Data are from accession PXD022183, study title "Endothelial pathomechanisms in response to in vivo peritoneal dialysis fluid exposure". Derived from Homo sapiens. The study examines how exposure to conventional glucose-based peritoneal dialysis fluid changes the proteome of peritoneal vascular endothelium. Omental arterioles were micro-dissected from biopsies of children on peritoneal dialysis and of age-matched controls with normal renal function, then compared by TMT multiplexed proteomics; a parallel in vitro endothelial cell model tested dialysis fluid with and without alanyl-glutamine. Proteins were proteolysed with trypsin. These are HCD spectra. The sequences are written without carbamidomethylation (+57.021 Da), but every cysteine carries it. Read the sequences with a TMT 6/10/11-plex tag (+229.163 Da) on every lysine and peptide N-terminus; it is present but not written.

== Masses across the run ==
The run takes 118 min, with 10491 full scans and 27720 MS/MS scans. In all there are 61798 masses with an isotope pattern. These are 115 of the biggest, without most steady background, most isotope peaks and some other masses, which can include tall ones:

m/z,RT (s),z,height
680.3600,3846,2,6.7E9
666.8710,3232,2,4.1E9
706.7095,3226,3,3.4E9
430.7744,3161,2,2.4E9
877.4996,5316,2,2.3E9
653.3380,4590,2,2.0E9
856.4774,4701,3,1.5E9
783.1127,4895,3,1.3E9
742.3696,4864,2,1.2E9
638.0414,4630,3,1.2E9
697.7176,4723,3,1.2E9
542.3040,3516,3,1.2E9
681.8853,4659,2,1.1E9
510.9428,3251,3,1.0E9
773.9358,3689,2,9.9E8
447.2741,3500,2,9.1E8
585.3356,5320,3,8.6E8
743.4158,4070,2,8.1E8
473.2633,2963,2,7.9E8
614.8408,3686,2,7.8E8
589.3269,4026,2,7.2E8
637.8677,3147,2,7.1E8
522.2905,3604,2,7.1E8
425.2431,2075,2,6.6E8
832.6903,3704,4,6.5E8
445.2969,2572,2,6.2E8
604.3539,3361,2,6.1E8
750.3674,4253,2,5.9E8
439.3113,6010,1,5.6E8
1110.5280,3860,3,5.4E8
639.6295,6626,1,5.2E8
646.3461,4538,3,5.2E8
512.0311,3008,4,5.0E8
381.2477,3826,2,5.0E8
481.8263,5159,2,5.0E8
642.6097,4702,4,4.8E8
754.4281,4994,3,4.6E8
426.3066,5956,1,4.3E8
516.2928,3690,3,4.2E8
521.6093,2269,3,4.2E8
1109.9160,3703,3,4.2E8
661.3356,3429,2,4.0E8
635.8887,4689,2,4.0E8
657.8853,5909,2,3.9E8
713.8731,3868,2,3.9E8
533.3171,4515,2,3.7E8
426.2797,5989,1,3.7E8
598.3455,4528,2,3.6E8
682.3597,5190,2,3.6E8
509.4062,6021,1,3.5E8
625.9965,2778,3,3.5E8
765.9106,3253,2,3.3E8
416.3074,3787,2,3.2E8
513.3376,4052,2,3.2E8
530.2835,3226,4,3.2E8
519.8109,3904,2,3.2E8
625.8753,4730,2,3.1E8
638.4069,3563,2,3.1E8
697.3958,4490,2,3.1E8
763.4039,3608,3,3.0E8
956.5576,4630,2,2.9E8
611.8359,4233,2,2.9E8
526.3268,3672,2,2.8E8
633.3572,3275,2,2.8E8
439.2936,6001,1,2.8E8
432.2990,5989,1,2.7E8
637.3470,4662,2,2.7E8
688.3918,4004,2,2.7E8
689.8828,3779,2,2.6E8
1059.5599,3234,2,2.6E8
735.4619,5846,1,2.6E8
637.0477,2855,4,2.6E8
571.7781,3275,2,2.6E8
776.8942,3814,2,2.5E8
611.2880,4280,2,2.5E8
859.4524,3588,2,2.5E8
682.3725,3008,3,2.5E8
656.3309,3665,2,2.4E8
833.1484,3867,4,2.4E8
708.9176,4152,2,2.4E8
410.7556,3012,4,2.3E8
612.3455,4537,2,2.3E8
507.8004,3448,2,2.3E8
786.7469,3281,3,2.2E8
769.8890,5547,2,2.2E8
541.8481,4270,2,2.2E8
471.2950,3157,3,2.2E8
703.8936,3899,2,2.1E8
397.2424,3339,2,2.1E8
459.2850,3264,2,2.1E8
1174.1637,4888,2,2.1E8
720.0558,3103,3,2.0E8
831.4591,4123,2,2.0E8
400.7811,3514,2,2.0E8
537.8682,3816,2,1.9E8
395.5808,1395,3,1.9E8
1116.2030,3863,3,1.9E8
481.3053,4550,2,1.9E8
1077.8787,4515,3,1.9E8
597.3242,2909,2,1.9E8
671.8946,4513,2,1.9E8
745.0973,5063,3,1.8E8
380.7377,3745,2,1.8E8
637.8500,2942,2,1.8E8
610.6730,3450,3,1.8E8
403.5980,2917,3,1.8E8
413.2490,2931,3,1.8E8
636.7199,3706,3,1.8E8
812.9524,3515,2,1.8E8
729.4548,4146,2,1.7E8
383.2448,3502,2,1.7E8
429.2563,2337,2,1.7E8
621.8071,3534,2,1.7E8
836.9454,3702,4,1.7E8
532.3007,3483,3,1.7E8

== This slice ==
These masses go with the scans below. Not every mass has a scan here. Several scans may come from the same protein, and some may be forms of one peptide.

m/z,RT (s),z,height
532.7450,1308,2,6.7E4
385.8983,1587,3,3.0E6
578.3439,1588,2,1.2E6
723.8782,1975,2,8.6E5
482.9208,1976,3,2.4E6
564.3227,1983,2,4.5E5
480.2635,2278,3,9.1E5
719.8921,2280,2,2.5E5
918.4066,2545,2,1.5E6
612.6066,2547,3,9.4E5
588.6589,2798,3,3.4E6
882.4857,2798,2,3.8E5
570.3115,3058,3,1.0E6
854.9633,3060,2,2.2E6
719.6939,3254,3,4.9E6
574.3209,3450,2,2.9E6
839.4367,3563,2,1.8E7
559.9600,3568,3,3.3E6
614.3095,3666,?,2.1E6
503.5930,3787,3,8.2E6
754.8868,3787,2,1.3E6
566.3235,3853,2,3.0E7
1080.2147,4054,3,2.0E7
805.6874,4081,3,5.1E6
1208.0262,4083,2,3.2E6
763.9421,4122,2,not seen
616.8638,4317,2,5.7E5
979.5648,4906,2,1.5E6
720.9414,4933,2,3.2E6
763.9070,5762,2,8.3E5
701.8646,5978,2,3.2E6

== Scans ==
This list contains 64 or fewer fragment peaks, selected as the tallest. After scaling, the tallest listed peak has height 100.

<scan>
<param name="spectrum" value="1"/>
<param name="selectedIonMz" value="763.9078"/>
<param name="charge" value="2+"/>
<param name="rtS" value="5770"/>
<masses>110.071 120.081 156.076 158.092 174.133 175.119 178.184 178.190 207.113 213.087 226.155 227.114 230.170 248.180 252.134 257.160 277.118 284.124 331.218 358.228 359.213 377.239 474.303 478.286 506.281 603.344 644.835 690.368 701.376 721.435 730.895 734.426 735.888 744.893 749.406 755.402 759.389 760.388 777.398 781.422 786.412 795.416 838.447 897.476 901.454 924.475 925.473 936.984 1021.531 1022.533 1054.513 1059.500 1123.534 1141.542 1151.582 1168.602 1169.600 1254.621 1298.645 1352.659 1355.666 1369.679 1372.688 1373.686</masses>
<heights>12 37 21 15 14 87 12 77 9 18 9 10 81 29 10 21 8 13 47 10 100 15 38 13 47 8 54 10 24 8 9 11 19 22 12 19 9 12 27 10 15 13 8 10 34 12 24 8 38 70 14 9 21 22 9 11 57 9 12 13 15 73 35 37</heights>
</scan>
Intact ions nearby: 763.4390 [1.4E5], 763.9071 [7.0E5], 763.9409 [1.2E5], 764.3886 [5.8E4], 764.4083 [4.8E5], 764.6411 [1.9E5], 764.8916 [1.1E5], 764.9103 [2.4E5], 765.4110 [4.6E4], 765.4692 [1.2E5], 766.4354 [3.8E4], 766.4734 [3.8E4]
Interpretation: EFPSSFESLVR
Confidence: firm, 99%
Could also be: none found
Identified fragments: 175.119 -> y1, 474.303 -> y4, 1021.531 -> y9, 1168.602 -> y10, 359.213 -> b1, 506.281 -> b2, 690.368 -> b4, 777.398 -> b5, 924.475 -> b6, 158.092 -> y1-NH3, 257.160 -> y2-NH3, 1151.582 -> y10-NH3, 759.389 -> b5-H2O, 331.218 -> a1, 478.286 -> a2, 749.406 -> a5, 120.081 -> F immonium, 230.170 -> whole tag

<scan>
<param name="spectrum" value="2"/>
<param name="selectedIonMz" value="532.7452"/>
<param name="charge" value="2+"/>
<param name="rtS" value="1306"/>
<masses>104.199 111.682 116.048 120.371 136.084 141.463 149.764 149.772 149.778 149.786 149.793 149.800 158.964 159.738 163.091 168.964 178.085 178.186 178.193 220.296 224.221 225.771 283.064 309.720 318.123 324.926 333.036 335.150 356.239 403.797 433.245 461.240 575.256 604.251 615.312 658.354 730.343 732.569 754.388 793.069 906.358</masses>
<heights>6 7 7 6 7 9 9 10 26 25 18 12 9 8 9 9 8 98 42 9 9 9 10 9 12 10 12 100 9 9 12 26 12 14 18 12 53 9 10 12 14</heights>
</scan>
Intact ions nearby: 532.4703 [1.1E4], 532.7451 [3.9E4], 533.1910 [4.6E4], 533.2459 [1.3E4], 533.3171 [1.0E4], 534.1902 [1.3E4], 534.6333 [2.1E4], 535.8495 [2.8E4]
Interpretation: ACPGDCR
Confidence: fair, 80%
Could also be: none found
Identified fragments: 335.150 -> y2, 604.251 -> y5, 461.240 -> b2, 615.312 -> b4, 730.343 -> b5, 318.123 -> y2-NH3, 433.245 -> a2

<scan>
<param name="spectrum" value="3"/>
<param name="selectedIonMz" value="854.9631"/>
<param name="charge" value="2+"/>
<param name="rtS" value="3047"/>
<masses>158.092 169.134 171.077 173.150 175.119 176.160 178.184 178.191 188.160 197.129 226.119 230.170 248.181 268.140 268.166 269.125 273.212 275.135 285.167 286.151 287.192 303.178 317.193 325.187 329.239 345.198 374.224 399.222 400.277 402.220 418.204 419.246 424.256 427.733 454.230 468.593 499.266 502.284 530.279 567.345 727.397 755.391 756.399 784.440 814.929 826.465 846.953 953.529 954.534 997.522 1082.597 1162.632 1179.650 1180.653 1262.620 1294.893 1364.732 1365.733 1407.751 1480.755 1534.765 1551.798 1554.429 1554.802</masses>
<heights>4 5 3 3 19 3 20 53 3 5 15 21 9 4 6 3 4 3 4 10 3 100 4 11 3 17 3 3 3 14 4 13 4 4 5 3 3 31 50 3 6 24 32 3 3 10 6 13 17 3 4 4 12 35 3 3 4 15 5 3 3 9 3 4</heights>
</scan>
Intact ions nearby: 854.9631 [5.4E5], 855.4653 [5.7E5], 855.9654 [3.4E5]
Interpretation: DGQPQVVPVAADQR
Confidence: firm, 99%
Could also be: none found
Identified fragments: 175.119 -> y1, 303.178 -> y2, 418.204 -> y3, 756.399 -> y7, 954.534 -> y9, 1082.597 -> y10, 1179.650 -> y11, 1364.732 -> y13, 345.198 -> b1, 402.220 -> b2, 530.279 -> b3, 755.391 -> b5, 953.529 -> b7, 158.092 -> y1-NH3, 285.167 -> y2-H2O, 286.151 -> y2-NH3, 1162.632 -> y11-NH3, 374.224 -> a2, 502.284 -> a3, 727.397 -> a5, 169.134 -> int(VP-CO), 197.129 -> int(VP), 226.119 -> int(QP), 268.166 -> int(PVA), 325.187 -> int(PQV), 424.256 -> int(PQVV), 454.230 -> int(PVAAD), 230.170 -> whole tag

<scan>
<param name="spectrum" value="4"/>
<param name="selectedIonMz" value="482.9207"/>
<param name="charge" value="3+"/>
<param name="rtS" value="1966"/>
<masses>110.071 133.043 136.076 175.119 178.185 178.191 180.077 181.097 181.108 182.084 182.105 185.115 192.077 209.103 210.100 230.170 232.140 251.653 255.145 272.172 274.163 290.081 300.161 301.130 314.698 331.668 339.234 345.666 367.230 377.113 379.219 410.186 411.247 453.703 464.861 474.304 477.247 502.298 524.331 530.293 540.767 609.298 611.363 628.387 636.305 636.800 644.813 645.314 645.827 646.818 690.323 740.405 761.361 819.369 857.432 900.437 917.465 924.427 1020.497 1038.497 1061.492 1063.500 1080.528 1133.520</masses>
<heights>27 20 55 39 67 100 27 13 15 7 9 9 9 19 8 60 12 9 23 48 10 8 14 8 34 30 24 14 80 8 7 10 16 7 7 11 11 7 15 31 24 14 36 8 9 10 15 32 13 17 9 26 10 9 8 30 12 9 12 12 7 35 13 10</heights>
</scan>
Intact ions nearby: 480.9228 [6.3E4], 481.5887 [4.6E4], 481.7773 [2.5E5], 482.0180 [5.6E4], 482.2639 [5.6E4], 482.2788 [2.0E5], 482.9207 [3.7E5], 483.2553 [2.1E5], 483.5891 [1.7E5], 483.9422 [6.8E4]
Interpretation: HYCESLRPR
Confidence: firm, 99%
Could also be: none found
Identified fragments: 175.119 -> y1, 272.172 -> y2, 628.387 -> y5, 314.698 -> y5²⁺, 379.219 -> y6²⁺, 917.465 -> y7, 1080.528 -> y8, 540.767 -> y8²⁺, 367.230 -> b1, 530.293 -> b2, 690.323 -> b3, 345.666 -> b3²⁺, 819.369 -> b4, 410.186 -> b4²⁺, 453.703 -> b5²⁺, 255.145 -> y2-NH3, 411.247 -> y3-NH3, 524.331 -> y4-NH3, 611.363 -> y5-NH3, 740.405 -> y6-NH3, 900.437 -> y7-NH3, 1063.500 -> y8-NH3, 339.234 -> a1, 502.298 -> a2, 477.247 -> p-NH3³⁺, 290.081 -> int(CE), 377.113 -> int(CES), 110.071 -> H immonium, 133.043 -> C(cam) immonium, 136.076 -> Y immonium, 230.170 -> whole tag

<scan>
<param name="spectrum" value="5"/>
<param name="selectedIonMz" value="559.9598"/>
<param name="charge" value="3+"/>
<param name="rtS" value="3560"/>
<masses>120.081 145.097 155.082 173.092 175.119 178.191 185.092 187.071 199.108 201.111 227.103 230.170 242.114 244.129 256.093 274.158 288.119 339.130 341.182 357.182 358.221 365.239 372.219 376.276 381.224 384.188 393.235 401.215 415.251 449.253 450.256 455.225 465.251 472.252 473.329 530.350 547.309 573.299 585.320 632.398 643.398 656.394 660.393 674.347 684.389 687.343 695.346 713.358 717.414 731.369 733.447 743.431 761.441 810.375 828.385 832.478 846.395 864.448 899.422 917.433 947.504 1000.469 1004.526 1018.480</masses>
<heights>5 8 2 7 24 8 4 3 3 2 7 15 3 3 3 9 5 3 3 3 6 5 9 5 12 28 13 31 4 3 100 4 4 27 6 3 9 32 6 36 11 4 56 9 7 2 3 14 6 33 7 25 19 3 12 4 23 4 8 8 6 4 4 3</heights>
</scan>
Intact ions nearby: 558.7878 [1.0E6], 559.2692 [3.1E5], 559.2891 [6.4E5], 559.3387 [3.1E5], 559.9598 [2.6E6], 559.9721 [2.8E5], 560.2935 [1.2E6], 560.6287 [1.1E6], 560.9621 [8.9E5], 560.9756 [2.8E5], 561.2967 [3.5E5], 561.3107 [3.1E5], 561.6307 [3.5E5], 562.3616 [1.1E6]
Interpretation: YGPLTADGTTAPER
Confidence: firm, 99%
Could also be: none found
Identified fragments: 175.119 -> y1, 401.215 -> y3, 201.111 -> y3²⁺, 472.252 -> y4, 573.299 -> y5, 674.347 -> y6, 731.369 -> y7, 846.395 -> y8, 917.433 -> y9, 1018.480 -> y10, 393.235 -> b1, 450.256 -> b2, 547.309 -> b3, 660.393 -> b4, 761.441 -> b5, 832.478 -> b6, 947.504 -> b7, 1004.526 -> b8, 384.188 -> y3-NH3, 455.225 -> y4-NH3, 713.358 -> y7-H2O, 357.182 -> y7-H2O²⁺, 828.385 -> y8-H2O, 899.422 -> y9-H2O, 1000.469 -> y10-H2O, 743.431 -> b5-H2O, 365.239 -> a1, 632.398 -> a4, 733.447 -> a5, 145.097 -> int(TA-CO), 155.082 -> int(GP), 173.092 -> int(TA), 187.071 -> int(AD), 199.108 -> int(PE-CO), 227.103 -> int(PE), 288.119 -> int(TAD), 230.170 -> whole tag

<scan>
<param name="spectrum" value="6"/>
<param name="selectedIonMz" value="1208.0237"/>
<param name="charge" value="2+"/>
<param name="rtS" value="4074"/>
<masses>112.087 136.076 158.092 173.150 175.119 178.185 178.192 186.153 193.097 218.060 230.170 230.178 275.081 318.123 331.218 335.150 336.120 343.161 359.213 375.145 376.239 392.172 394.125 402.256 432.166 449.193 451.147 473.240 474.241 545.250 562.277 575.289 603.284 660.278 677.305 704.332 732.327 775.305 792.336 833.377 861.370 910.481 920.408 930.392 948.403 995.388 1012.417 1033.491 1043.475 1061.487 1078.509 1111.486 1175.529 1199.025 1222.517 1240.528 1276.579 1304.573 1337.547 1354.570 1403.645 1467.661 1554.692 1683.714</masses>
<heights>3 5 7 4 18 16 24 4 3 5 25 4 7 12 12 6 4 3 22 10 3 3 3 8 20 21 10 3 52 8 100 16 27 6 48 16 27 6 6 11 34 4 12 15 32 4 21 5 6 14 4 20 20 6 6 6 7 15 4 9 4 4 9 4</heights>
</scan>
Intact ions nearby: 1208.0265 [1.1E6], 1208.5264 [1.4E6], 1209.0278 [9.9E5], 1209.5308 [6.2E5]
Interpretation: EDEEESLNEVGYDDIGGCR
Confidence: firm, 99%
Could also be: none found
Identified fragments: 175.119 -> y1, 335.150 -> y2, 392.172 -> y3, 449.193 -> y4, 562.277 -> y5, 677.305 -> y6, 792.336 -> y7, 1012.417 -> y9, 1111.486 -> y10, 1240.528 -> y11, 1354.570 -> y12, 1467.661 -> y13, 1554.692 -> y14, 359.213 -> b1, 474.241 -> b2, 603.284 -> b3, 732.327 -> b4, 861.370 -> b5, 948.403 -> b6, 1061.487 -> b7, 1175.529 -> b8, 1304.573 -> b9, 1403.645 -> b10, 158.092 -> y1-NH3, 318.123 -> y2-NH3, 375.145 -> y3-NH3, 432.166 -> y4-NH3, 545.250 -> y5-NH3, 660.278 -> y6-NH3, 775.305 -> y7-NH3, 995.388 -> y9-NH3, 1222.517 -> y11-H2O, 1337.547 -> y12-NH3, 930.392 -> b6-H2O, 1043.475 -> b7-H2O, 331.218 -> a1, 575.289 -> a3, 704.332 -> a4, 833.377 -> a5, 920.408 -> a6, 1033.491 -> a7, 1276.579 -> a9, 1199.025 -> p-H2O²⁺, 218.060 -> int(GC), 275.081 -> int(GGC), 336.120 -> int(GYD), 343.161 -> int(NEV), 394.125 -> int(YDD), 451.147 -> int(GYDD), 112.087 -> R-NH3 immonium, 136.076 -> Y immonium, 230.170 -> whole tag

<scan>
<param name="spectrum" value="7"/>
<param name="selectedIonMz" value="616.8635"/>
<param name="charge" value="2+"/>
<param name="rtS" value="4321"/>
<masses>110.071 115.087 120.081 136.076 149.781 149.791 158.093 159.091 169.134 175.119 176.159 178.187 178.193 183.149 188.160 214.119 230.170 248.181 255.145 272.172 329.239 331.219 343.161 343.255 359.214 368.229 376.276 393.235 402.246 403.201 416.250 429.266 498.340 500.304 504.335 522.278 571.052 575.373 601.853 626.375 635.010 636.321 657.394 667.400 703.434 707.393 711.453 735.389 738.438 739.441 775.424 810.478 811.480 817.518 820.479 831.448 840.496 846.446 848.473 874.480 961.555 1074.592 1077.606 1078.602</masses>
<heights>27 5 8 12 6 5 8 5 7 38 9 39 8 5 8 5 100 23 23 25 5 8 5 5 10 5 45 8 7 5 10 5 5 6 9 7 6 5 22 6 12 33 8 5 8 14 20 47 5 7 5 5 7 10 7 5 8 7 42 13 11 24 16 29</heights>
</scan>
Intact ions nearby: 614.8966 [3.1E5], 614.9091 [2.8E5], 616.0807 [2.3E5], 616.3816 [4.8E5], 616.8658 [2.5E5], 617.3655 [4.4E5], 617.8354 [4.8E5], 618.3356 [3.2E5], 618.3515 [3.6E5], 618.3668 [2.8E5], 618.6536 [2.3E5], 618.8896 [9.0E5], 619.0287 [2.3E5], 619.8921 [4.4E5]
Interpretation: YENVIIPR
Confidence: firm, 99%
Could also be: none found
Identified fragments: 175.119 -> y1, 272.172 -> y2, 498.340 -> y4, 711.453 -> y6, 840.496 -> y7, 393.235 -> b1, 522.278 -> b2, 636.321 -> b3, 735.389 -> b4, 848.473 -> b5, 961.555 -> b6, 158.093 -> y1-NH3, 255.145 -> y2-NH3, 368.229 -> y3-NH3, 831.448 -> b5-NH3, 707.393 -> a4, 820.479 -> a5, 343.161 -> int(ENV), 136.076 -> Y immonium, 230.170 -> whole tag

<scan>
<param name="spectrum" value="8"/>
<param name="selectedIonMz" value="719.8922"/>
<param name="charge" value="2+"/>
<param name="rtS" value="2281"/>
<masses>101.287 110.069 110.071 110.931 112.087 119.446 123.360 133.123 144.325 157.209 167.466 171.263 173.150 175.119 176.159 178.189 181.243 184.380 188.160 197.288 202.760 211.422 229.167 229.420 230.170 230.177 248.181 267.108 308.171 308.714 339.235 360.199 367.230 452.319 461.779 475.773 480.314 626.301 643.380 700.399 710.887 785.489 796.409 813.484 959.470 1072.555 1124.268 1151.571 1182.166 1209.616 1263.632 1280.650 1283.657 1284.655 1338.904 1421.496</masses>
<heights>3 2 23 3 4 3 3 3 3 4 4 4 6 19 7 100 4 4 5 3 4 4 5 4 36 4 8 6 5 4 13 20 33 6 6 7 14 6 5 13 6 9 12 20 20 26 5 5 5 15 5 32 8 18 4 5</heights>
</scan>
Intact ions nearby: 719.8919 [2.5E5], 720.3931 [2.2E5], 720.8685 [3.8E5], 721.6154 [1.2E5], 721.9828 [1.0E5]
Interpretation: HLYGLHEGQR
Confidence: firm, 99%
Could also be: none found
Identified fragments: 175.119 -> y1, 360.199 -> y3, 626.301 -> y5, 796.409 -> y7, 959.470 -> y8, 1072.555 -> y9, 367.230 -> b1, 480.314 -> b2, 643.380 -> b3, 700.399 -> b4, 813.484 -> b5, 475.773 -> b6²⁺, 339.235 -> a1, 452.319 -> a2, 785.489 -> a5, 710.887 -> p-H2O²⁺, 267.108 -> int(HE), 308.171 -> int(GLH), 110.071 -> H immonium, 112.087 -> R-NH3 immonium, 230.170 -> whole tag

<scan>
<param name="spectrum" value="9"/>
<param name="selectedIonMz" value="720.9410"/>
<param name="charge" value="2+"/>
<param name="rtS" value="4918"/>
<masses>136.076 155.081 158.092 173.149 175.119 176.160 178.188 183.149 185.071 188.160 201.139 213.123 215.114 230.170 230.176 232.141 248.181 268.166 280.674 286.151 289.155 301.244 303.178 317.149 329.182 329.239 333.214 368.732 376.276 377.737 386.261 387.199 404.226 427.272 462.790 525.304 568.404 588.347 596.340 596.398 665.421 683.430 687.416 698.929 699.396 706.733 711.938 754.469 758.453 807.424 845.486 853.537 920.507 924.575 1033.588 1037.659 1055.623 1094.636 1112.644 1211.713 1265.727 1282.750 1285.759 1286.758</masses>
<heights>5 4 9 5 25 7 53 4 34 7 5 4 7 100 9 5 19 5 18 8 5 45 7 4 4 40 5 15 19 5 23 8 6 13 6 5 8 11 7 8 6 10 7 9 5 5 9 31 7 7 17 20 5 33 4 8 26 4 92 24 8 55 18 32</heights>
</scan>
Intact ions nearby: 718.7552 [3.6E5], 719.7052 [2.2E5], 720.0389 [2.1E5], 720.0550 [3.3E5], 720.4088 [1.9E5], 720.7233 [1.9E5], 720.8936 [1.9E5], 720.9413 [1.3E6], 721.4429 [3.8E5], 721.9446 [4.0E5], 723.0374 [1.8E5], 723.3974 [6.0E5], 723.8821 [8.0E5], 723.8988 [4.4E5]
Interpretation: VGPISAVAITAGR
Confidence: firm, 99%
Could also be: none found
Identified fragments: 175.119 -> y1, 232.141 -> y2, 303.178 -> y3, 404.226 -> y4, 588.347 -> y6, 687.416 -> y7, 758.453 -> y8, 845.486 -> y9, 1055.623 -> y11, 1112.644 -> y12, 329.239 -> b1, 386.261 -> b2, 596.398 -> b4, 683.430 -> b5, 754.469 -> b6, 853.537 -> b7, 924.575 -> b8, 1037.659 -> b9, 158.092 -> y1-NH3, 215.114 -> y2-NH3, 286.151 -> y3-NH3, 387.199 -> y4-NH3, 1094.636 -> y12-H2O, 665.421 -> b5-H2O, 301.244 -> a1, 568.404 -> a4, 711.938 -> p-H2O²⁺, 155.081 -> int(GP), 268.166 -> int(GPI), 329.182 -> int(SAVA), 230.170 -> whole tag

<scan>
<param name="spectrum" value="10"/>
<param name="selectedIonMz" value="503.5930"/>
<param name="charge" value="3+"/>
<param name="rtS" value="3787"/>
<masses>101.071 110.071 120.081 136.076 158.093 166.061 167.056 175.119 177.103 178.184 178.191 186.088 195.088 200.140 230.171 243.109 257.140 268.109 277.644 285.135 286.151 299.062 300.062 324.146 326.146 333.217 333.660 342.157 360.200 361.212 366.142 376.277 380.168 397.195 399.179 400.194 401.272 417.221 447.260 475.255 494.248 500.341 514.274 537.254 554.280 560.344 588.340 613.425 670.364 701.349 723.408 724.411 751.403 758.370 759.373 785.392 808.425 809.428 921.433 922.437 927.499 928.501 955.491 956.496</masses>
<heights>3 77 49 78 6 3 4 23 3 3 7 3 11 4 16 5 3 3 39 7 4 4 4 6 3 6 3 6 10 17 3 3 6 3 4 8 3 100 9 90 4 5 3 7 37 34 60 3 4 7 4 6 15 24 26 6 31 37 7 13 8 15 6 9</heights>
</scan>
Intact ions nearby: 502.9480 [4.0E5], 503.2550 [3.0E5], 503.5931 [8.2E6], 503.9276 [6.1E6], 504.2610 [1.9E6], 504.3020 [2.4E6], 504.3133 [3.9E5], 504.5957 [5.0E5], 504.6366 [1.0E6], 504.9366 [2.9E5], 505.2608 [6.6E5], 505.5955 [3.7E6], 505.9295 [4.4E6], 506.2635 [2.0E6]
Interpretation: MNLYGFHGGQR
Confidence: firm, 99%
Could also be: none found
Identified fragments: 175.119 -> y1, 360.200 -> y3, 417.221 -> y4, 554.280 -> y5, 277.644 -> y5²⁺, 701.349 -> y6, 758.370 -> y7, 921.433 -> y8, 361.212 -> b1, 475.255 -> b2, 588.340 -> b3, 751.403 -> b4, 808.425 -> b5, 955.491 -> b6, 158.093 -> y1-NH3, 286.151 -> y2-NH3, 400.194 -> y4-NH3, 537.254 -> y5-NH3, 333.217 -> a1, 447.260 -> a2, 560.344 -> a3, 723.408 -> a4, 927.499 -> a6, 186.088 -> int(GQ), 195.088 -> int(HG), 243.109 -> int(GGQ), 257.140 -> int(FH-CO), 285.135 -> int(FH), 342.157 -> int(GFH), 380.168 -> int(HGGQ), 399.179 -> int(GFHG), 101.071 -> Q immonium, 110.071 -> H immonium, 120.081 -> F immonium, 136.076 -> Y immonium, 230.171 -> whole tag

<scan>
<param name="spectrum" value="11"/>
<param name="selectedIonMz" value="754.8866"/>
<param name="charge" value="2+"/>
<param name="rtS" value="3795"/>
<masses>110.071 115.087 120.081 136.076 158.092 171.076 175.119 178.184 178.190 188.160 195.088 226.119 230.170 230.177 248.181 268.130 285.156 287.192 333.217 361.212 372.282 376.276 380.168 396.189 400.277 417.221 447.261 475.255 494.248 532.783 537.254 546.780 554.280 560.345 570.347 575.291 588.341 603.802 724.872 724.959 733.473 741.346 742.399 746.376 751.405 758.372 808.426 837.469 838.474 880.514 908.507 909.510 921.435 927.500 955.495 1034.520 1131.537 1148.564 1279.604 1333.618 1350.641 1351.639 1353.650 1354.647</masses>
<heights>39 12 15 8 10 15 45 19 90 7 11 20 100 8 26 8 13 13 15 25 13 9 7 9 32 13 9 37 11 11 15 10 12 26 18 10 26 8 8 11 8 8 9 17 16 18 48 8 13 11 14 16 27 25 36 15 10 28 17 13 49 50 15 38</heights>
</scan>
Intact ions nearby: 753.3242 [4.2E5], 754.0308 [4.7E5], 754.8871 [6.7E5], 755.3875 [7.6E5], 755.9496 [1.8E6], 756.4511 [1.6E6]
Same neutral mass as scan 10, in a different charge state and at about the same time. The peaks in common include scan 10's b4, b5, b6, y1, y4, y5, y7 and y8.
Interpretation: MNLYGFHGGQR
Confidence: firm, 99%
Could also be: none found
Identified fragments: 175.119 -> y1, 417.221 -> y4, 554.280 -> y5, 758.372 -> y7, 921.435 -> y8, 1034.520 -> y9, 1148.564 -> y10, 361.212 -> b1, 475.255 -> b2, 588.341 -> b3, 751.405 -> b4, 808.426 -> b5, 955.495 -> b6, 546.780 -> b7²⁺, 575.291 -> b8²⁺, 603.802 -> b9²⁺, 158.092 -> y1-NH3, 537.254 -> y5-NH3, 741.346 -> y7-NH3, 1131.537 -> y10-NH3, 333.217 -> a1, 447.261 -> a2, 560.345 -> a3, 927.500 -> a6, 746.376 -> p-NH3²⁺, 195.088 -> int(HG), 380.168 -> int(HGGQ), 110.071 -> H immonium, 120.081 -> F immonium, 136.076 -> Y immonium, 230.170 -> whole tag

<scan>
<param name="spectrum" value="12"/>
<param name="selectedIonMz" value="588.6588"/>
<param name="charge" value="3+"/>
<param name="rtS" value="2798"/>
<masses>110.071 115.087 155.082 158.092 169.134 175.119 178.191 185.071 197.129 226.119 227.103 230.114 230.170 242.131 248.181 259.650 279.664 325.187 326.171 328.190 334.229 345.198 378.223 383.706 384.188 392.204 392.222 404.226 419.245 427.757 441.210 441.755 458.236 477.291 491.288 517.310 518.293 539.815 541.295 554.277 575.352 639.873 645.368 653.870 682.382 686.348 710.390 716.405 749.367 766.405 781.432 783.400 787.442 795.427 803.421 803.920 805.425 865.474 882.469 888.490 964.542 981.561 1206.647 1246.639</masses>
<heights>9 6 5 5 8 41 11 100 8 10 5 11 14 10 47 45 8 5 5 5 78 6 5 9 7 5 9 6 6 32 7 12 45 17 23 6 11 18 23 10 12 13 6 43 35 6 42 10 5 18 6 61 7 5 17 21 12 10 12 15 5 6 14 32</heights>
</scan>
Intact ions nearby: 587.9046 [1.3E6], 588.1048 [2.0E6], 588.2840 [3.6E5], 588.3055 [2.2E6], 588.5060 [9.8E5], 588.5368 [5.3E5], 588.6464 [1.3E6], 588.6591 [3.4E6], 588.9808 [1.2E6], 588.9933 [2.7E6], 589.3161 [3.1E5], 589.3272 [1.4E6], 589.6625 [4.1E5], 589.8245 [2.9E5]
Interpretation: DGRPQVVPVEGPER
Confidence: firm, 99%
Could also be: none found
Identified fragments: 175.119 -> y1, 458.236 -> y4, 686.348 -> y6, 783.400 -> y7, 392.204 -> y7²⁺, 882.469 -> y8, 1206.647 -> y11, 710.390 -> y13²⁺, 345.198 -> b1, 279.664 -> b3²⁺, 328.190 -> b4²⁺, 392.222 -> b5²⁺, 441.755 -> b6²⁺, 981.561 -> b7, 491.288 -> b7²⁺, 539.815 -> b8²⁺, 653.870 -> b10²⁺, 682.382 -> b11²⁺, 795.427 -> b13²⁺, 158.092 -> y1-NH3, 384.188 -> y3-NH3, 441.210 -> y4-NH3, 541.295 -> b3-NH3, 766.405 -> b5-NH3, 383.706 -> b5-NH3²⁺, 865.474 -> b6-NH3, 964.542 -> b7-NH3, 155.082 -> int(GP), 169.134 -> int(VP-CO), 197.129 -> int(VP), 226.119 -> int(PQ), 227.103 -> int(PE), 325.187 -> int(PQV), 326.171 -> int(PVE), 230.170 -> whole tag

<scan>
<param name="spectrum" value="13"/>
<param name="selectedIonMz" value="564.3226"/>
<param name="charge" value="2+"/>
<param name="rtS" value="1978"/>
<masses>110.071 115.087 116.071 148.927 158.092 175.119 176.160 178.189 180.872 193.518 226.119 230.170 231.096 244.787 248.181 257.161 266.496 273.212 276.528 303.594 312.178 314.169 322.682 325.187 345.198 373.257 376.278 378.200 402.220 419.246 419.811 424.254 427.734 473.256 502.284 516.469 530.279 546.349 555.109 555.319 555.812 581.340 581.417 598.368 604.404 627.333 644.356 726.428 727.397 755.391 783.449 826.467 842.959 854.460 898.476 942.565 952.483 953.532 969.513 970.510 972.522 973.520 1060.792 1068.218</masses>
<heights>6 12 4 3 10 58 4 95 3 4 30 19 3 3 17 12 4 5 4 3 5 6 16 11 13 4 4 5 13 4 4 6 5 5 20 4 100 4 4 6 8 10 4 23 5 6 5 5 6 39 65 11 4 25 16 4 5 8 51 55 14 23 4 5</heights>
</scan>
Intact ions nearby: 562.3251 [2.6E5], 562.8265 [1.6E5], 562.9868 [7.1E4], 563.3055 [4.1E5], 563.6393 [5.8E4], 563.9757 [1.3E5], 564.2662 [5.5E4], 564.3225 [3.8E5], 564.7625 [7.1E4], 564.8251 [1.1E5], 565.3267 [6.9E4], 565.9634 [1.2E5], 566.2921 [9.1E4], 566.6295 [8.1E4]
Interpretation: DGQPQVVR
Confidence: firm, 99%
Could also be: none found
Identified fragments: 175.119 -> y1, 373.257 -> y3, 598.368 -> y5, 726.428 -> y6, 783.449 -> y7, 345.198 -> b1, 402.220 -> b2, 530.279 -> b3, 627.333 -> b4, 755.391 -> b5, 854.460 -> b6, 953.532 -> b7, 158.092 -> y1-NH3, 257.161 -> y2-NH3, 581.340 -> y5-NH3, 502.284 -> a3, 727.397 -> a5, 826.467 -> a6, 555.319 -> p-H2O²⁺, 555.812 -> p-NH3²⁺, 226.119 -> int(QP), 325.187 -> int(PQV), 424.254 -> int(PQVV), 230.170 -> whole tag

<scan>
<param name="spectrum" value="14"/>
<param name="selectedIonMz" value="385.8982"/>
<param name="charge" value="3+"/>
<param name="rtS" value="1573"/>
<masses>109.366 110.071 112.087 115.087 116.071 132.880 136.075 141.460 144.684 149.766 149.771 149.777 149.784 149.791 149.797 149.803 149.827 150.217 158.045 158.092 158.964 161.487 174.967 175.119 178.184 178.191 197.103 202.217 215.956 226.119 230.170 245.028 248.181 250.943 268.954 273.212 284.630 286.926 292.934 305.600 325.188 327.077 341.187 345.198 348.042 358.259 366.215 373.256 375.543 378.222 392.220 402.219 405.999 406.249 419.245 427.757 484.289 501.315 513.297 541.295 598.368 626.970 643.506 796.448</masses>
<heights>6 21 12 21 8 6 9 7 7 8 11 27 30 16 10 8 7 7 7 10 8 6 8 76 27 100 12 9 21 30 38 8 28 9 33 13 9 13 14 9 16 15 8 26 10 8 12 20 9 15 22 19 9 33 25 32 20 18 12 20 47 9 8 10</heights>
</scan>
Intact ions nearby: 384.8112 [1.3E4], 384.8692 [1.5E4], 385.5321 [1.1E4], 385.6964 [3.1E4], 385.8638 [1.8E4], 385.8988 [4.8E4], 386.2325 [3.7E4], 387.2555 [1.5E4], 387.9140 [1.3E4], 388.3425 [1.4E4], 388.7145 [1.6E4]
Interpretation: DGRPQVVR
Confidence: firm, 99%
Could also be: none found
Identified fragments: 175.119 -> y1, 373.256 -> y3, 501.315 -> y4, 598.368 -> y5, 406.249 -> y7²⁺, 345.198 -> b1, 402.219 -> b2, 392.220 -> b5²⁺, 158.092 -> y1-NH3, 484.289 -> y4-NH3, 541.295 -> b3-NH3, 325.188 -> int(PQV), 112.087 -> R-NH3 immonium, 230.170 -> whole tag

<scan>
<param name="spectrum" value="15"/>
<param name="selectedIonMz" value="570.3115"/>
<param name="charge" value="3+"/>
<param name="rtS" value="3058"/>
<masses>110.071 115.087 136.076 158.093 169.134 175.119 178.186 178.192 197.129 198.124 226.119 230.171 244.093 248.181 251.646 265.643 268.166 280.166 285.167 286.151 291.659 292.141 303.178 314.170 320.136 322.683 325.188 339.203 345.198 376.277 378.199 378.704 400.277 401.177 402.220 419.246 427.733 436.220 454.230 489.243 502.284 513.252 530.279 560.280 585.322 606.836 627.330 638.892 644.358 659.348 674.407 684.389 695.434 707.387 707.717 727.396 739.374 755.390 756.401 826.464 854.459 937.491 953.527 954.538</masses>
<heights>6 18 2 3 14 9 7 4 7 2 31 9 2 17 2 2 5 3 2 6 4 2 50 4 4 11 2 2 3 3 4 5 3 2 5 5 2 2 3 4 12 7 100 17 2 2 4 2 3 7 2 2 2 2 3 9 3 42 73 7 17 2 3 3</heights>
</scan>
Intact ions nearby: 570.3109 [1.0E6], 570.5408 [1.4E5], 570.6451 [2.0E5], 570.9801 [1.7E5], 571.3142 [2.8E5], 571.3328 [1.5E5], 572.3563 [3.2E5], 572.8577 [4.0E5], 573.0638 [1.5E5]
Same neutral mass as scan 3, in a different charge state and at about the same time. The peaks in common include that scan's b2, b3, b5, b7, y1, y2, y7 and y9.
Interpretation: DGQPQVVPVAADQR
Confidence: firm, 99%
Could also be: none found
Identified fragments: 175.119 -> y1, 303.178 -> y2, 489.243 -> y4, 560.280 -> y5, 659.348 -> y6, 756.401 -> y7, 378.704 -> y7²⁺, 954.538 -> y9, 345.198 -> b1, 402.220 -> b2, 530.279 -> b3, 627.330 -> b4, 755.390 -> b5, 854.459 -> b6, 953.527 -> b7, 158.093 -> y1-NH3, 285.167 -> y2-H2O, 286.151 -> y2-NH3, 401.177 -> y3-NH3, 739.374 -> y7-NH3, 513.252 -> b3-NH3, 502.284 -> a3, 727.396 -> a5, 826.464 -> a6, 169.134 -> int(VP-CO), 197.129 -> int(VP), 198.124 -> int(QP-CO), 226.119 -> int(QP), 244.093 -> int(DQ), 268.166 -> int(PVA), 325.188 -> int(PQV), 339.203 -> int(PVAA), 454.230 -> int(PVAAD), 230.171 -> whole tag

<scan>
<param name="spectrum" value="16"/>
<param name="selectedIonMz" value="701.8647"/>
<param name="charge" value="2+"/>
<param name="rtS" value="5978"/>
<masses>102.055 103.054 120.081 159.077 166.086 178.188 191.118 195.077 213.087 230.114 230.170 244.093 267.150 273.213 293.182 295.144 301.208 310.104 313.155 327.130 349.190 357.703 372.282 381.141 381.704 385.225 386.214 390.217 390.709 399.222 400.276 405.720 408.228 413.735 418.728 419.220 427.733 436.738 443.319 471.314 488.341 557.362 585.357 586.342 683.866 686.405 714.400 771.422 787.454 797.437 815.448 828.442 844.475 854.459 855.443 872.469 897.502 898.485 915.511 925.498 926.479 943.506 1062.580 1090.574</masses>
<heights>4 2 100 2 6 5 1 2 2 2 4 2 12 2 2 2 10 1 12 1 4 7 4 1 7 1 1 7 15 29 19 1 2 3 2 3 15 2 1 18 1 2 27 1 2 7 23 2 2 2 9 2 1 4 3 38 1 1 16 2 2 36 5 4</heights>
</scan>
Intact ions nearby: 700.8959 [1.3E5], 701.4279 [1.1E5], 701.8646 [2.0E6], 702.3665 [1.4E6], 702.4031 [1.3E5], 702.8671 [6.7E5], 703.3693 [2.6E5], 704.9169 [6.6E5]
Interpretation: AVANETGAFFF
Confidence: firm, 99%
Could also be: none found
Identified fragments: 166.086 -> y1, 313.155 -> y2, 301.208 -> b1, 400.276 -> b2, 471.314 -> b3, 585.357 -> b4, 714.400 -> b5, 815.448 -> b6, 872.469 -> b7, 943.506 -> b8, 1090.574 -> b9, 295.144 -> y2-H2O, 797.437 -> b6-H2O, 854.459 -> b7-H2O, 855.443 -> b7-NH3, 925.498 -> b8-H2O, 926.479 -> b8-NH3, 273.213 -> a1, 372.282 -> a2, 443.319 -> a3, 557.362 -> a4, 686.405 -> a5, 787.454 -> a6, 844.475 -> a7, 915.511 -> a8, 1062.580 -> a9, 159.077 -> int(TG), 230.114 -> int(TGA), 244.093 -> int(NE), 102.055 -> E immonium, 120.081 -> F immonium, 230.170 -> whole tag

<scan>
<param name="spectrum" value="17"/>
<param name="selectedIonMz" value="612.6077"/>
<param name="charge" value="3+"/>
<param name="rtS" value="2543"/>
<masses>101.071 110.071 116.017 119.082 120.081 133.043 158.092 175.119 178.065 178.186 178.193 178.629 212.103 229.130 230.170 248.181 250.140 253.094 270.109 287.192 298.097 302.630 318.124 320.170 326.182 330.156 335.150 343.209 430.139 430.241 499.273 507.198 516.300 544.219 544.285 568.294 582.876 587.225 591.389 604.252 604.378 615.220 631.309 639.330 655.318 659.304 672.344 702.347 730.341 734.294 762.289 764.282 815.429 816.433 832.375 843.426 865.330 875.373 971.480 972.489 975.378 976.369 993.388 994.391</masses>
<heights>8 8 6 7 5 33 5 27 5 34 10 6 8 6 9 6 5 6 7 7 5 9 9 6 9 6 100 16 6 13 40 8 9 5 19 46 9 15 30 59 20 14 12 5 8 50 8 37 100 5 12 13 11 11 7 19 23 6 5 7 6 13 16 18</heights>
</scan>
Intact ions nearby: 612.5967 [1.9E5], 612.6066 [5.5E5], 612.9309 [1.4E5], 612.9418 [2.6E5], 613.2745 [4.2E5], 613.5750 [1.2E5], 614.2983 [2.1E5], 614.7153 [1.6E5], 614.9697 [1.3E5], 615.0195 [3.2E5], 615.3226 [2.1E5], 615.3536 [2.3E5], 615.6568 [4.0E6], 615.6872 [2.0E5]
Interpretation: GPDCAIQTCPGDCR
Confidence: firm, 99%
Could also be: none found
Identified fragments: 175.119 -> y1, 335.150 -> y2, 507.198 -> y4, 604.252 -> y5, 302.630 -> y5²⁺, 764.282 -> y6, 865.330 -> y7, 993.388 -> y8, 287.192 -> b1, 499.273 -> b3, 659.304 -> b4, 730.341 -> b5, 843.426 -> b6, 971.480 -> b7, 158.092 -> y1-NH3, 318.124 -> y2-NH3, 587.225 -> y5-NH3, 975.378 -> y8-H2O, 976.369 -> y8-NH3, 631.309 -> a4, 702.347 -> a5, 815.429 -> a6, 270.109 -> int(PGD), 430.139 -> int(CPGD), 101.071 -> Q immonium, 133.043 -> C(cam) immonium, 230.170 -> whole tag, 816.433 -> a6 M+1, 994.391 -> y8 M+1

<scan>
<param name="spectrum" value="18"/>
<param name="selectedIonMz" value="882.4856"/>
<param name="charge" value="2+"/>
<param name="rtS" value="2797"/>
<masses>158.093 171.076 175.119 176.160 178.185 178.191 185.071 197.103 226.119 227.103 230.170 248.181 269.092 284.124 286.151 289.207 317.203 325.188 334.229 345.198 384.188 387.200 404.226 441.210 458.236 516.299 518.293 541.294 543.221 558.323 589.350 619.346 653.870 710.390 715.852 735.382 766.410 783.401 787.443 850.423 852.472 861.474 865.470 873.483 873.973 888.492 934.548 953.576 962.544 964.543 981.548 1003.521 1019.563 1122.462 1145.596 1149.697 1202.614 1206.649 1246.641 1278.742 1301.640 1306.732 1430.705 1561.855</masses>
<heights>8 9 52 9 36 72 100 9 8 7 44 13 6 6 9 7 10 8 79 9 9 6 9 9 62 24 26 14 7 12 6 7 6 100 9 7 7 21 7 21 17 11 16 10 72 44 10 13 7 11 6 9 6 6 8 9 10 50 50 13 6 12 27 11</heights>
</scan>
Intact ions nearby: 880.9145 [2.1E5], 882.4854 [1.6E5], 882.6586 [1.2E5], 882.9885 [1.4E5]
Same neutral mass as scan 12, in a different charge state and at about the same time. The peaks in common include scan 12's b1, b10²⁺, y1, y4, y7, y11 and y13²⁺.
Interpretation: DGRPQVVPVEGPER
Confidence: firm, 99%
Could also be: none found
Identified fragments: 175.119 -> y1, 458.236 -> y4, 783.401 -> y7, 1206.649 -> y11, 710.390 -> y13²⁺, 345.198 -> b1, 558.323 -> b3, 589.350 -> b9²⁺, 1306.732 -> b10, 653.870 -> b10²⁺, 158.093 -> y1-NH3, 286.151 -> y2-H2O, 384.188 -> y3-NH3, 441.210 -> y4-NH3, 541.294 -> b3-NH3, 766.410 -> b5-NH3, 865.470 -> b6-NH3, 964.543 -> b7-NH3, 317.203 -> a1, 1278.742 -> a10, 873.483 -> p-H2O²⁺, 873.973 -> p-NH3²⁺, 284.124 -> int(EGP), 325.188 -> int(PQV), 230.170 -> whole tag

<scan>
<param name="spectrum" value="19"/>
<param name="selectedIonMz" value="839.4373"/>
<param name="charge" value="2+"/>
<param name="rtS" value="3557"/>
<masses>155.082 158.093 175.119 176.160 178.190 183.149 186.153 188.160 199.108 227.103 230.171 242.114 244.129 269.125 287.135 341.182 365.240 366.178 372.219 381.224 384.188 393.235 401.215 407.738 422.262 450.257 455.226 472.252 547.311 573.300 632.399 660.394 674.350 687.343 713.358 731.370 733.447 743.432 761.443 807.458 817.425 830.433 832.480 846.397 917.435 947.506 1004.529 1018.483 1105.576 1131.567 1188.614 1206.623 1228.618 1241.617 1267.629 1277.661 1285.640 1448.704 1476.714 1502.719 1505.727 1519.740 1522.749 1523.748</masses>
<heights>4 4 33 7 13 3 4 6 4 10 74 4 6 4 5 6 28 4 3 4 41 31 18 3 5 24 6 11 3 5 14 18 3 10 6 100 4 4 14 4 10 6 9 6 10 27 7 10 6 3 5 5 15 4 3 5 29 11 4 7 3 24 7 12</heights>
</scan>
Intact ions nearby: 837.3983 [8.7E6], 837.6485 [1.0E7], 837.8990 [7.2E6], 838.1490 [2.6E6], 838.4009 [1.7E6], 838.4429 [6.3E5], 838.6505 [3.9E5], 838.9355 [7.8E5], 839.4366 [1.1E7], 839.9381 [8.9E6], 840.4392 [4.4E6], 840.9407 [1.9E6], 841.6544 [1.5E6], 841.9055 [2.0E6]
Same neutral mass as scan 5, at another charge and at about the same time. The peaks in common include that scan's y3, y4, y5, y6, y7, y8, y9 and y10.
Interpretation: YGPLTADGTTAPER
Confidence: firm, 99%
Could also be: none found
Identified fragments: 175.119 -> y1, 401.215 -> y3, 472.252 -> y4, 573.300 -> y5, 674.350 -> y6, 731.370 -> y7, 846.397 -> y8, 917.435 -> y9, 1018.483 -> y10, 1131.567 -> y11, 1228.618 -> y12, 1285.640 -> y13, 393.235 -> b1, 450.257 -> b2, 547.311 -> b3, 660.394 -> b4, 761.443 -> b5, 832.480 -> b6, 947.506 -> b7, 1004.529 -> b8, 1105.576 -> b9, 1206.623 -> b10, 1277.661 -> b11, 158.093 -> y1-NH3, 287.135 -> y2-NH3, 384.188 -> y3-NH3, 455.226 -> y4-NH3, 713.358 -> y7-H2O, 1267.629 -> y13-H2O, 743.432 -> b5-H2O, 1188.614 -> b10-H2O, 365.240 -> a1, 422.262 -> a2, 632.399 -> a4, 733.447 -> a5, 830.433 -> p-H2O²⁺, 155.082 -> int(GP), 199.108 -> int(PE-CO), 227.103 -> int(PE), 230.171 -> whole tag

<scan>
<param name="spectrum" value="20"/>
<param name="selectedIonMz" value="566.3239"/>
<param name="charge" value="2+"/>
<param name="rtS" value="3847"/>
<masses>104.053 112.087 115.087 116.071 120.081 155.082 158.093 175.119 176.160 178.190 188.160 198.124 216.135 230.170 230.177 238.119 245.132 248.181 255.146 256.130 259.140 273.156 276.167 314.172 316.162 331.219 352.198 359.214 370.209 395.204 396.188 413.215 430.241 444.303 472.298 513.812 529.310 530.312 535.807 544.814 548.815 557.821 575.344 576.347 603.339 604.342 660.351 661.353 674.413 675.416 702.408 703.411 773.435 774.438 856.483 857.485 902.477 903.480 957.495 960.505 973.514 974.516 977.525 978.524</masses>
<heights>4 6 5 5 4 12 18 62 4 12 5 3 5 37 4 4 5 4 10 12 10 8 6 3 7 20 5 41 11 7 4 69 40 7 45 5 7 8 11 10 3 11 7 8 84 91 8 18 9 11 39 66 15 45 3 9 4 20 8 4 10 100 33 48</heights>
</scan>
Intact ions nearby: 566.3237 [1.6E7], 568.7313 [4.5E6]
Interpretation: ELMVPGTR
Confidence: firm, 99%
Could also be: none found
Identified fragments: 175.119 -> y1, 276.167 -> y2, 430.241 -> y4, 529.310 -> y5, 660.351 -> y6, 773.435 -> y7, 359.214 -> b1, 472.298 -> b2, 603.339 -> b3, 702.408 -> b4, 856.483 -> b6, 158.093 -> y1-NH3, 259.140 -> y2-NH3, 316.162 -> y3-NH3, 413.215 -> y4-NH3, 331.219 -> a1, 444.303 -> a2, 575.344 -> a3, 674.413 -> a4, 155.082 -> int(PG), 238.119 -> int(PGT-H2O), 245.132 -> int(LM), 256.130 -> int(PGT), 104.053 -> M immonium, 112.087 -> R-NH3 immonium, 230.170 -> whole tag

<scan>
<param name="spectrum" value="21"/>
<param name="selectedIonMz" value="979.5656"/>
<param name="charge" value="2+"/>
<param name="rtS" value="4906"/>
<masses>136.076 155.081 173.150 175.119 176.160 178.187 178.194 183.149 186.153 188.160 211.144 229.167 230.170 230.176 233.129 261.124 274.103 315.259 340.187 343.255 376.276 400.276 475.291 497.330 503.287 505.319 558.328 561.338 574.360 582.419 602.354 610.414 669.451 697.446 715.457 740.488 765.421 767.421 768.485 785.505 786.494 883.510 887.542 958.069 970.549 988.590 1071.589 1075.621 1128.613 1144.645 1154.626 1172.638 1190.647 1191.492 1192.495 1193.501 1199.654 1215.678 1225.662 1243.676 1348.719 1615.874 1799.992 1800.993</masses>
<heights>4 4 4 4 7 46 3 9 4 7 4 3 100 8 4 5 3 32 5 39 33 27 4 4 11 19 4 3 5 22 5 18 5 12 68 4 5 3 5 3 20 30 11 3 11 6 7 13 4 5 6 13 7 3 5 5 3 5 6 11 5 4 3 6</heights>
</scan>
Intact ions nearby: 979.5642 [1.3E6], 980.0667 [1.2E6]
Interpretation: LGPISADSTTAPLEK
Confidence: firm, 99%
Could also be: none found
Identified fragments: 376.276 -> y1, 505.319 -> y2, 715.457 -> y4, 786.494 -> y5, 887.542 -> y6, 988.590 -> y7, 1075.621 -> y8, 1190.647 -> y9, 1348.719 -> y11, 1615.874 -> y14, 343.255 -> b1, 400.276 -> b2, 497.330 -> b3, 610.414 -> b4, 697.446 -> b5, 768.485 -> b6, 883.510 -> b7, 970.549 -> b8, 1071.589 -> b9, 1172.638 -> b10, 1243.676 -> b11, 1154.626 -> b10-H2O, 1225.662 -> b11-H2O, 315.259 -> a1, 582.419 -> a4, 669.451 -> a5, 740.488 -> a6, 1144.645 -> a10, 1215.678 -> a11, 155.081 -> int(GP), 183.149 -> int(PI-CO), 211.144 -> int(PI), 274.103 -> int(SAD), 340.187 -> int(PLE), 230.170 -> whole tag

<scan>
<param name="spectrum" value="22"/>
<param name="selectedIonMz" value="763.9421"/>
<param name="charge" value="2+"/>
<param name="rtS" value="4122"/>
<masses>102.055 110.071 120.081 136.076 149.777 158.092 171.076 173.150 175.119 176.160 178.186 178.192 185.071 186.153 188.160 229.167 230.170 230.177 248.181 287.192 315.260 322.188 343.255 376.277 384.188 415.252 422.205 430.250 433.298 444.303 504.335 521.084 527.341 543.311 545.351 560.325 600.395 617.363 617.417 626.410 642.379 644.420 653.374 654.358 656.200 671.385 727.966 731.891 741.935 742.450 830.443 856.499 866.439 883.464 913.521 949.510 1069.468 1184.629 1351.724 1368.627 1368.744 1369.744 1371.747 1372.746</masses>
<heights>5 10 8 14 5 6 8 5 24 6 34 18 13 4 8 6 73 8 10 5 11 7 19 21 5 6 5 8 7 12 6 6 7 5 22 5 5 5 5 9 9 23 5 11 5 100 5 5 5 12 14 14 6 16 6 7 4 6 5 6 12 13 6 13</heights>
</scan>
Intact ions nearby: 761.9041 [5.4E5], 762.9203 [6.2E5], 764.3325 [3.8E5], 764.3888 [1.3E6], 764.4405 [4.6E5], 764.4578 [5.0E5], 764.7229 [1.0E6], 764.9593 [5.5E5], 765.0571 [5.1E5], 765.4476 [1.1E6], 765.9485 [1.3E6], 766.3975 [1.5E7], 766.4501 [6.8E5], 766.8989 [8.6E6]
Interpretation: LTTVPDGPTQLR
Confidence: firm, 99%
Could also be: none found
Identified fragments: 175.119 -> y1, 671.385 -> y6, 883.464 -> y8, 1184.629 -> y11, 343.255 -> b1, 444.303 -> b2, 545.351 -> b3, 644.420 -> b4, 856.499 -> b6, 913.521 -> b7, 158.092 -> y1-NH3, 653.374 -> y6-H2O, 654.358 -> y6-NH3, 866.439 -> y8-NH3, 527.341 -> b3-H2O, 626.410 -> b4-H2O, 315.260 -> a1, 384.188 -> int(GPTQ), 230.170 -> whole tag

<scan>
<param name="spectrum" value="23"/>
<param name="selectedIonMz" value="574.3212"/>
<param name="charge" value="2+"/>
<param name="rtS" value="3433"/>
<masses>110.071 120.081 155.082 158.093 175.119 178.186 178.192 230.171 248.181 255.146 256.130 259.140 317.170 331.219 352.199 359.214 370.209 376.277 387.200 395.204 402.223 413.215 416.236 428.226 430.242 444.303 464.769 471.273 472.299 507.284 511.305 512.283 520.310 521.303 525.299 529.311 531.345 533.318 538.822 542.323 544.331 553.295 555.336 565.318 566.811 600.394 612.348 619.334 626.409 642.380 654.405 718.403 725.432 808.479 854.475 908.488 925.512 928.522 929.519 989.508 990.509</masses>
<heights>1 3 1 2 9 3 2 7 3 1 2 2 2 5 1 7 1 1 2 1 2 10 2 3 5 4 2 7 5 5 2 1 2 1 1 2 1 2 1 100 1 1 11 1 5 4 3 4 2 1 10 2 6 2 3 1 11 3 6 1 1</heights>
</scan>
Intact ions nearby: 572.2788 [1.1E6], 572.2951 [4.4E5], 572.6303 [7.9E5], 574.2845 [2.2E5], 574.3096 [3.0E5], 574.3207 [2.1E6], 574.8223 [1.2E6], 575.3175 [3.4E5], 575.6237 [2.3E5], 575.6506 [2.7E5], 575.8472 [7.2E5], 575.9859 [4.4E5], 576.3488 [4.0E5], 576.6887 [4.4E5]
Compared with scan 20, this peptide measures about 15.99 Da heavier. Shared peaks include that scan's b1, b2, y1, y4 and y5. Shifted by that mass: that scan's b3 to 619.334, b4 to 718.403.
Interpretation: ELM(+15.99)VPGTR
Confidence: firm, 99%
Could also be: none found
Identified fragments: 175.119 -> y1, 430.242 -> y4, 529.311 -> y5, 359.214 -> b1, 472.299 -> b2, 619.334 -> b3, 718.403 -> b4, 158.093 -> y1-NH3, 259.140 -> y2-NH3, 413.215 -> y4-NH3, 511.305 -> y5-H2O, 512.283 -> y5-NH3, 612.348 -> y6-CH4SO, 725.432 -> y7-CH4SO, 555.336 -> b3-CH4SO, 654.405 -> b4-CH4SO, 808.479 -> b6-CH4SO, 854.475 -> b6-H2O, 331.219 -> a1, 444.303 -> a2, 542.323 -> p-CH4SO²⁺, 565.318 -> p-H2O²⁺, 256.130 -> int(PGT), 230.171 -> whole tag

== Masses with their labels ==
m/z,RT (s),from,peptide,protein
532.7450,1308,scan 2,ACPGDCR (uncertain),"TNXB, if the peptide is right"
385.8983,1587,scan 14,DGRPQVVR,TNXB
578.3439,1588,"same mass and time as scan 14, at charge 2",DGRPQVVR,TNXB
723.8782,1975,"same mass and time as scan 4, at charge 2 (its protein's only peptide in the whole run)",HYCESLRPR,LMCD1 (rests on one peptide)
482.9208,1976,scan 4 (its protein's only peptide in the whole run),HYCESLRPR,LMCD1 (rests on one peptide)
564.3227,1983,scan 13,DGQPQVVR,TNXB
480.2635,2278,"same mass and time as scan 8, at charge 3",HLYGLHEGQR,TNXB
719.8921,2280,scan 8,HLYGLHEGQR,TNXB
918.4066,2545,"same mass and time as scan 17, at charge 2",GPDCAIQTCPGDCR,TNXB
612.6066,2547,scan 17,GPDCAIQTCPGDCR,TNXB
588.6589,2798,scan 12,DGRPQVVPVEGPER,TNXB
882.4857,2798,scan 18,DGRPQVVPVEGPER,TNXB
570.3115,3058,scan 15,DGQPQVVPVAADQR,TNXB
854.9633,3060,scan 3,DGQPQVVPVAADQR,TNXB
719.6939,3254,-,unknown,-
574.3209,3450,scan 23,ELM(+15.99)VPGTR,TNXB (or a close relative)
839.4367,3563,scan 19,YGPLTADGTTAPER,TNXB
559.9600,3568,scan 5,YGPLTADGTTAPER,TNXB
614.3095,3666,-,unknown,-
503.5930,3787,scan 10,MNLYGFHGGQR,TNXB
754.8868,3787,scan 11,MNLYGFHGGQR,TNXB
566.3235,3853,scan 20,ELMVPGTR,TNXB (or a close relative)
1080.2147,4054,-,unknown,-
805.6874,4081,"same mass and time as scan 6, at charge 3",EDEEESLNEVGYDDIGGCR,VCP
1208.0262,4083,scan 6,EDEEESLNEVGYDDIGGCR,VCP
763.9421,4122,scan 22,LTTVPDGPTQLR,TNXB
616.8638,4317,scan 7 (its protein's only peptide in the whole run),YENVIIPR,EP400 (rests on one peptide)
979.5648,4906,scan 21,LGPISADSTTAPLEK,TNXB
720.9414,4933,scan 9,VGPISAVAITAGR,TNXB
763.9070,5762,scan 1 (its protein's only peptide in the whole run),EFPSSFESLVR,MOB2 (rests on one peptide)
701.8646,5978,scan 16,AVANETGAFFF,VCP

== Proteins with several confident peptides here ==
- Scans 3, 5, 8, 9, 10, 11, 12, 13, 14, 15, 17, 18, 19, 20, 21, 22 and 23: 12 peptides of Tenascin-X (TNXB, P22105). These scans cover residues 711-724, 1197-1210, 1236-1249, 1439-1448, 1512-1525, 1853-1865, 2053-2063, 2133-2140, 3204-3211, 3432-3446, 3708-3715 and 3841-3852 of its 4244 residues. 1 of the peptides could also come from a close relative. Scan 2 may belong here too.
- Scans 6 and 16: 2 peptides of Transitional endoplasmic reticulum ATPase (VCP, P55072). These scans cover residues 192-210 and 257-267 of its 806 residues.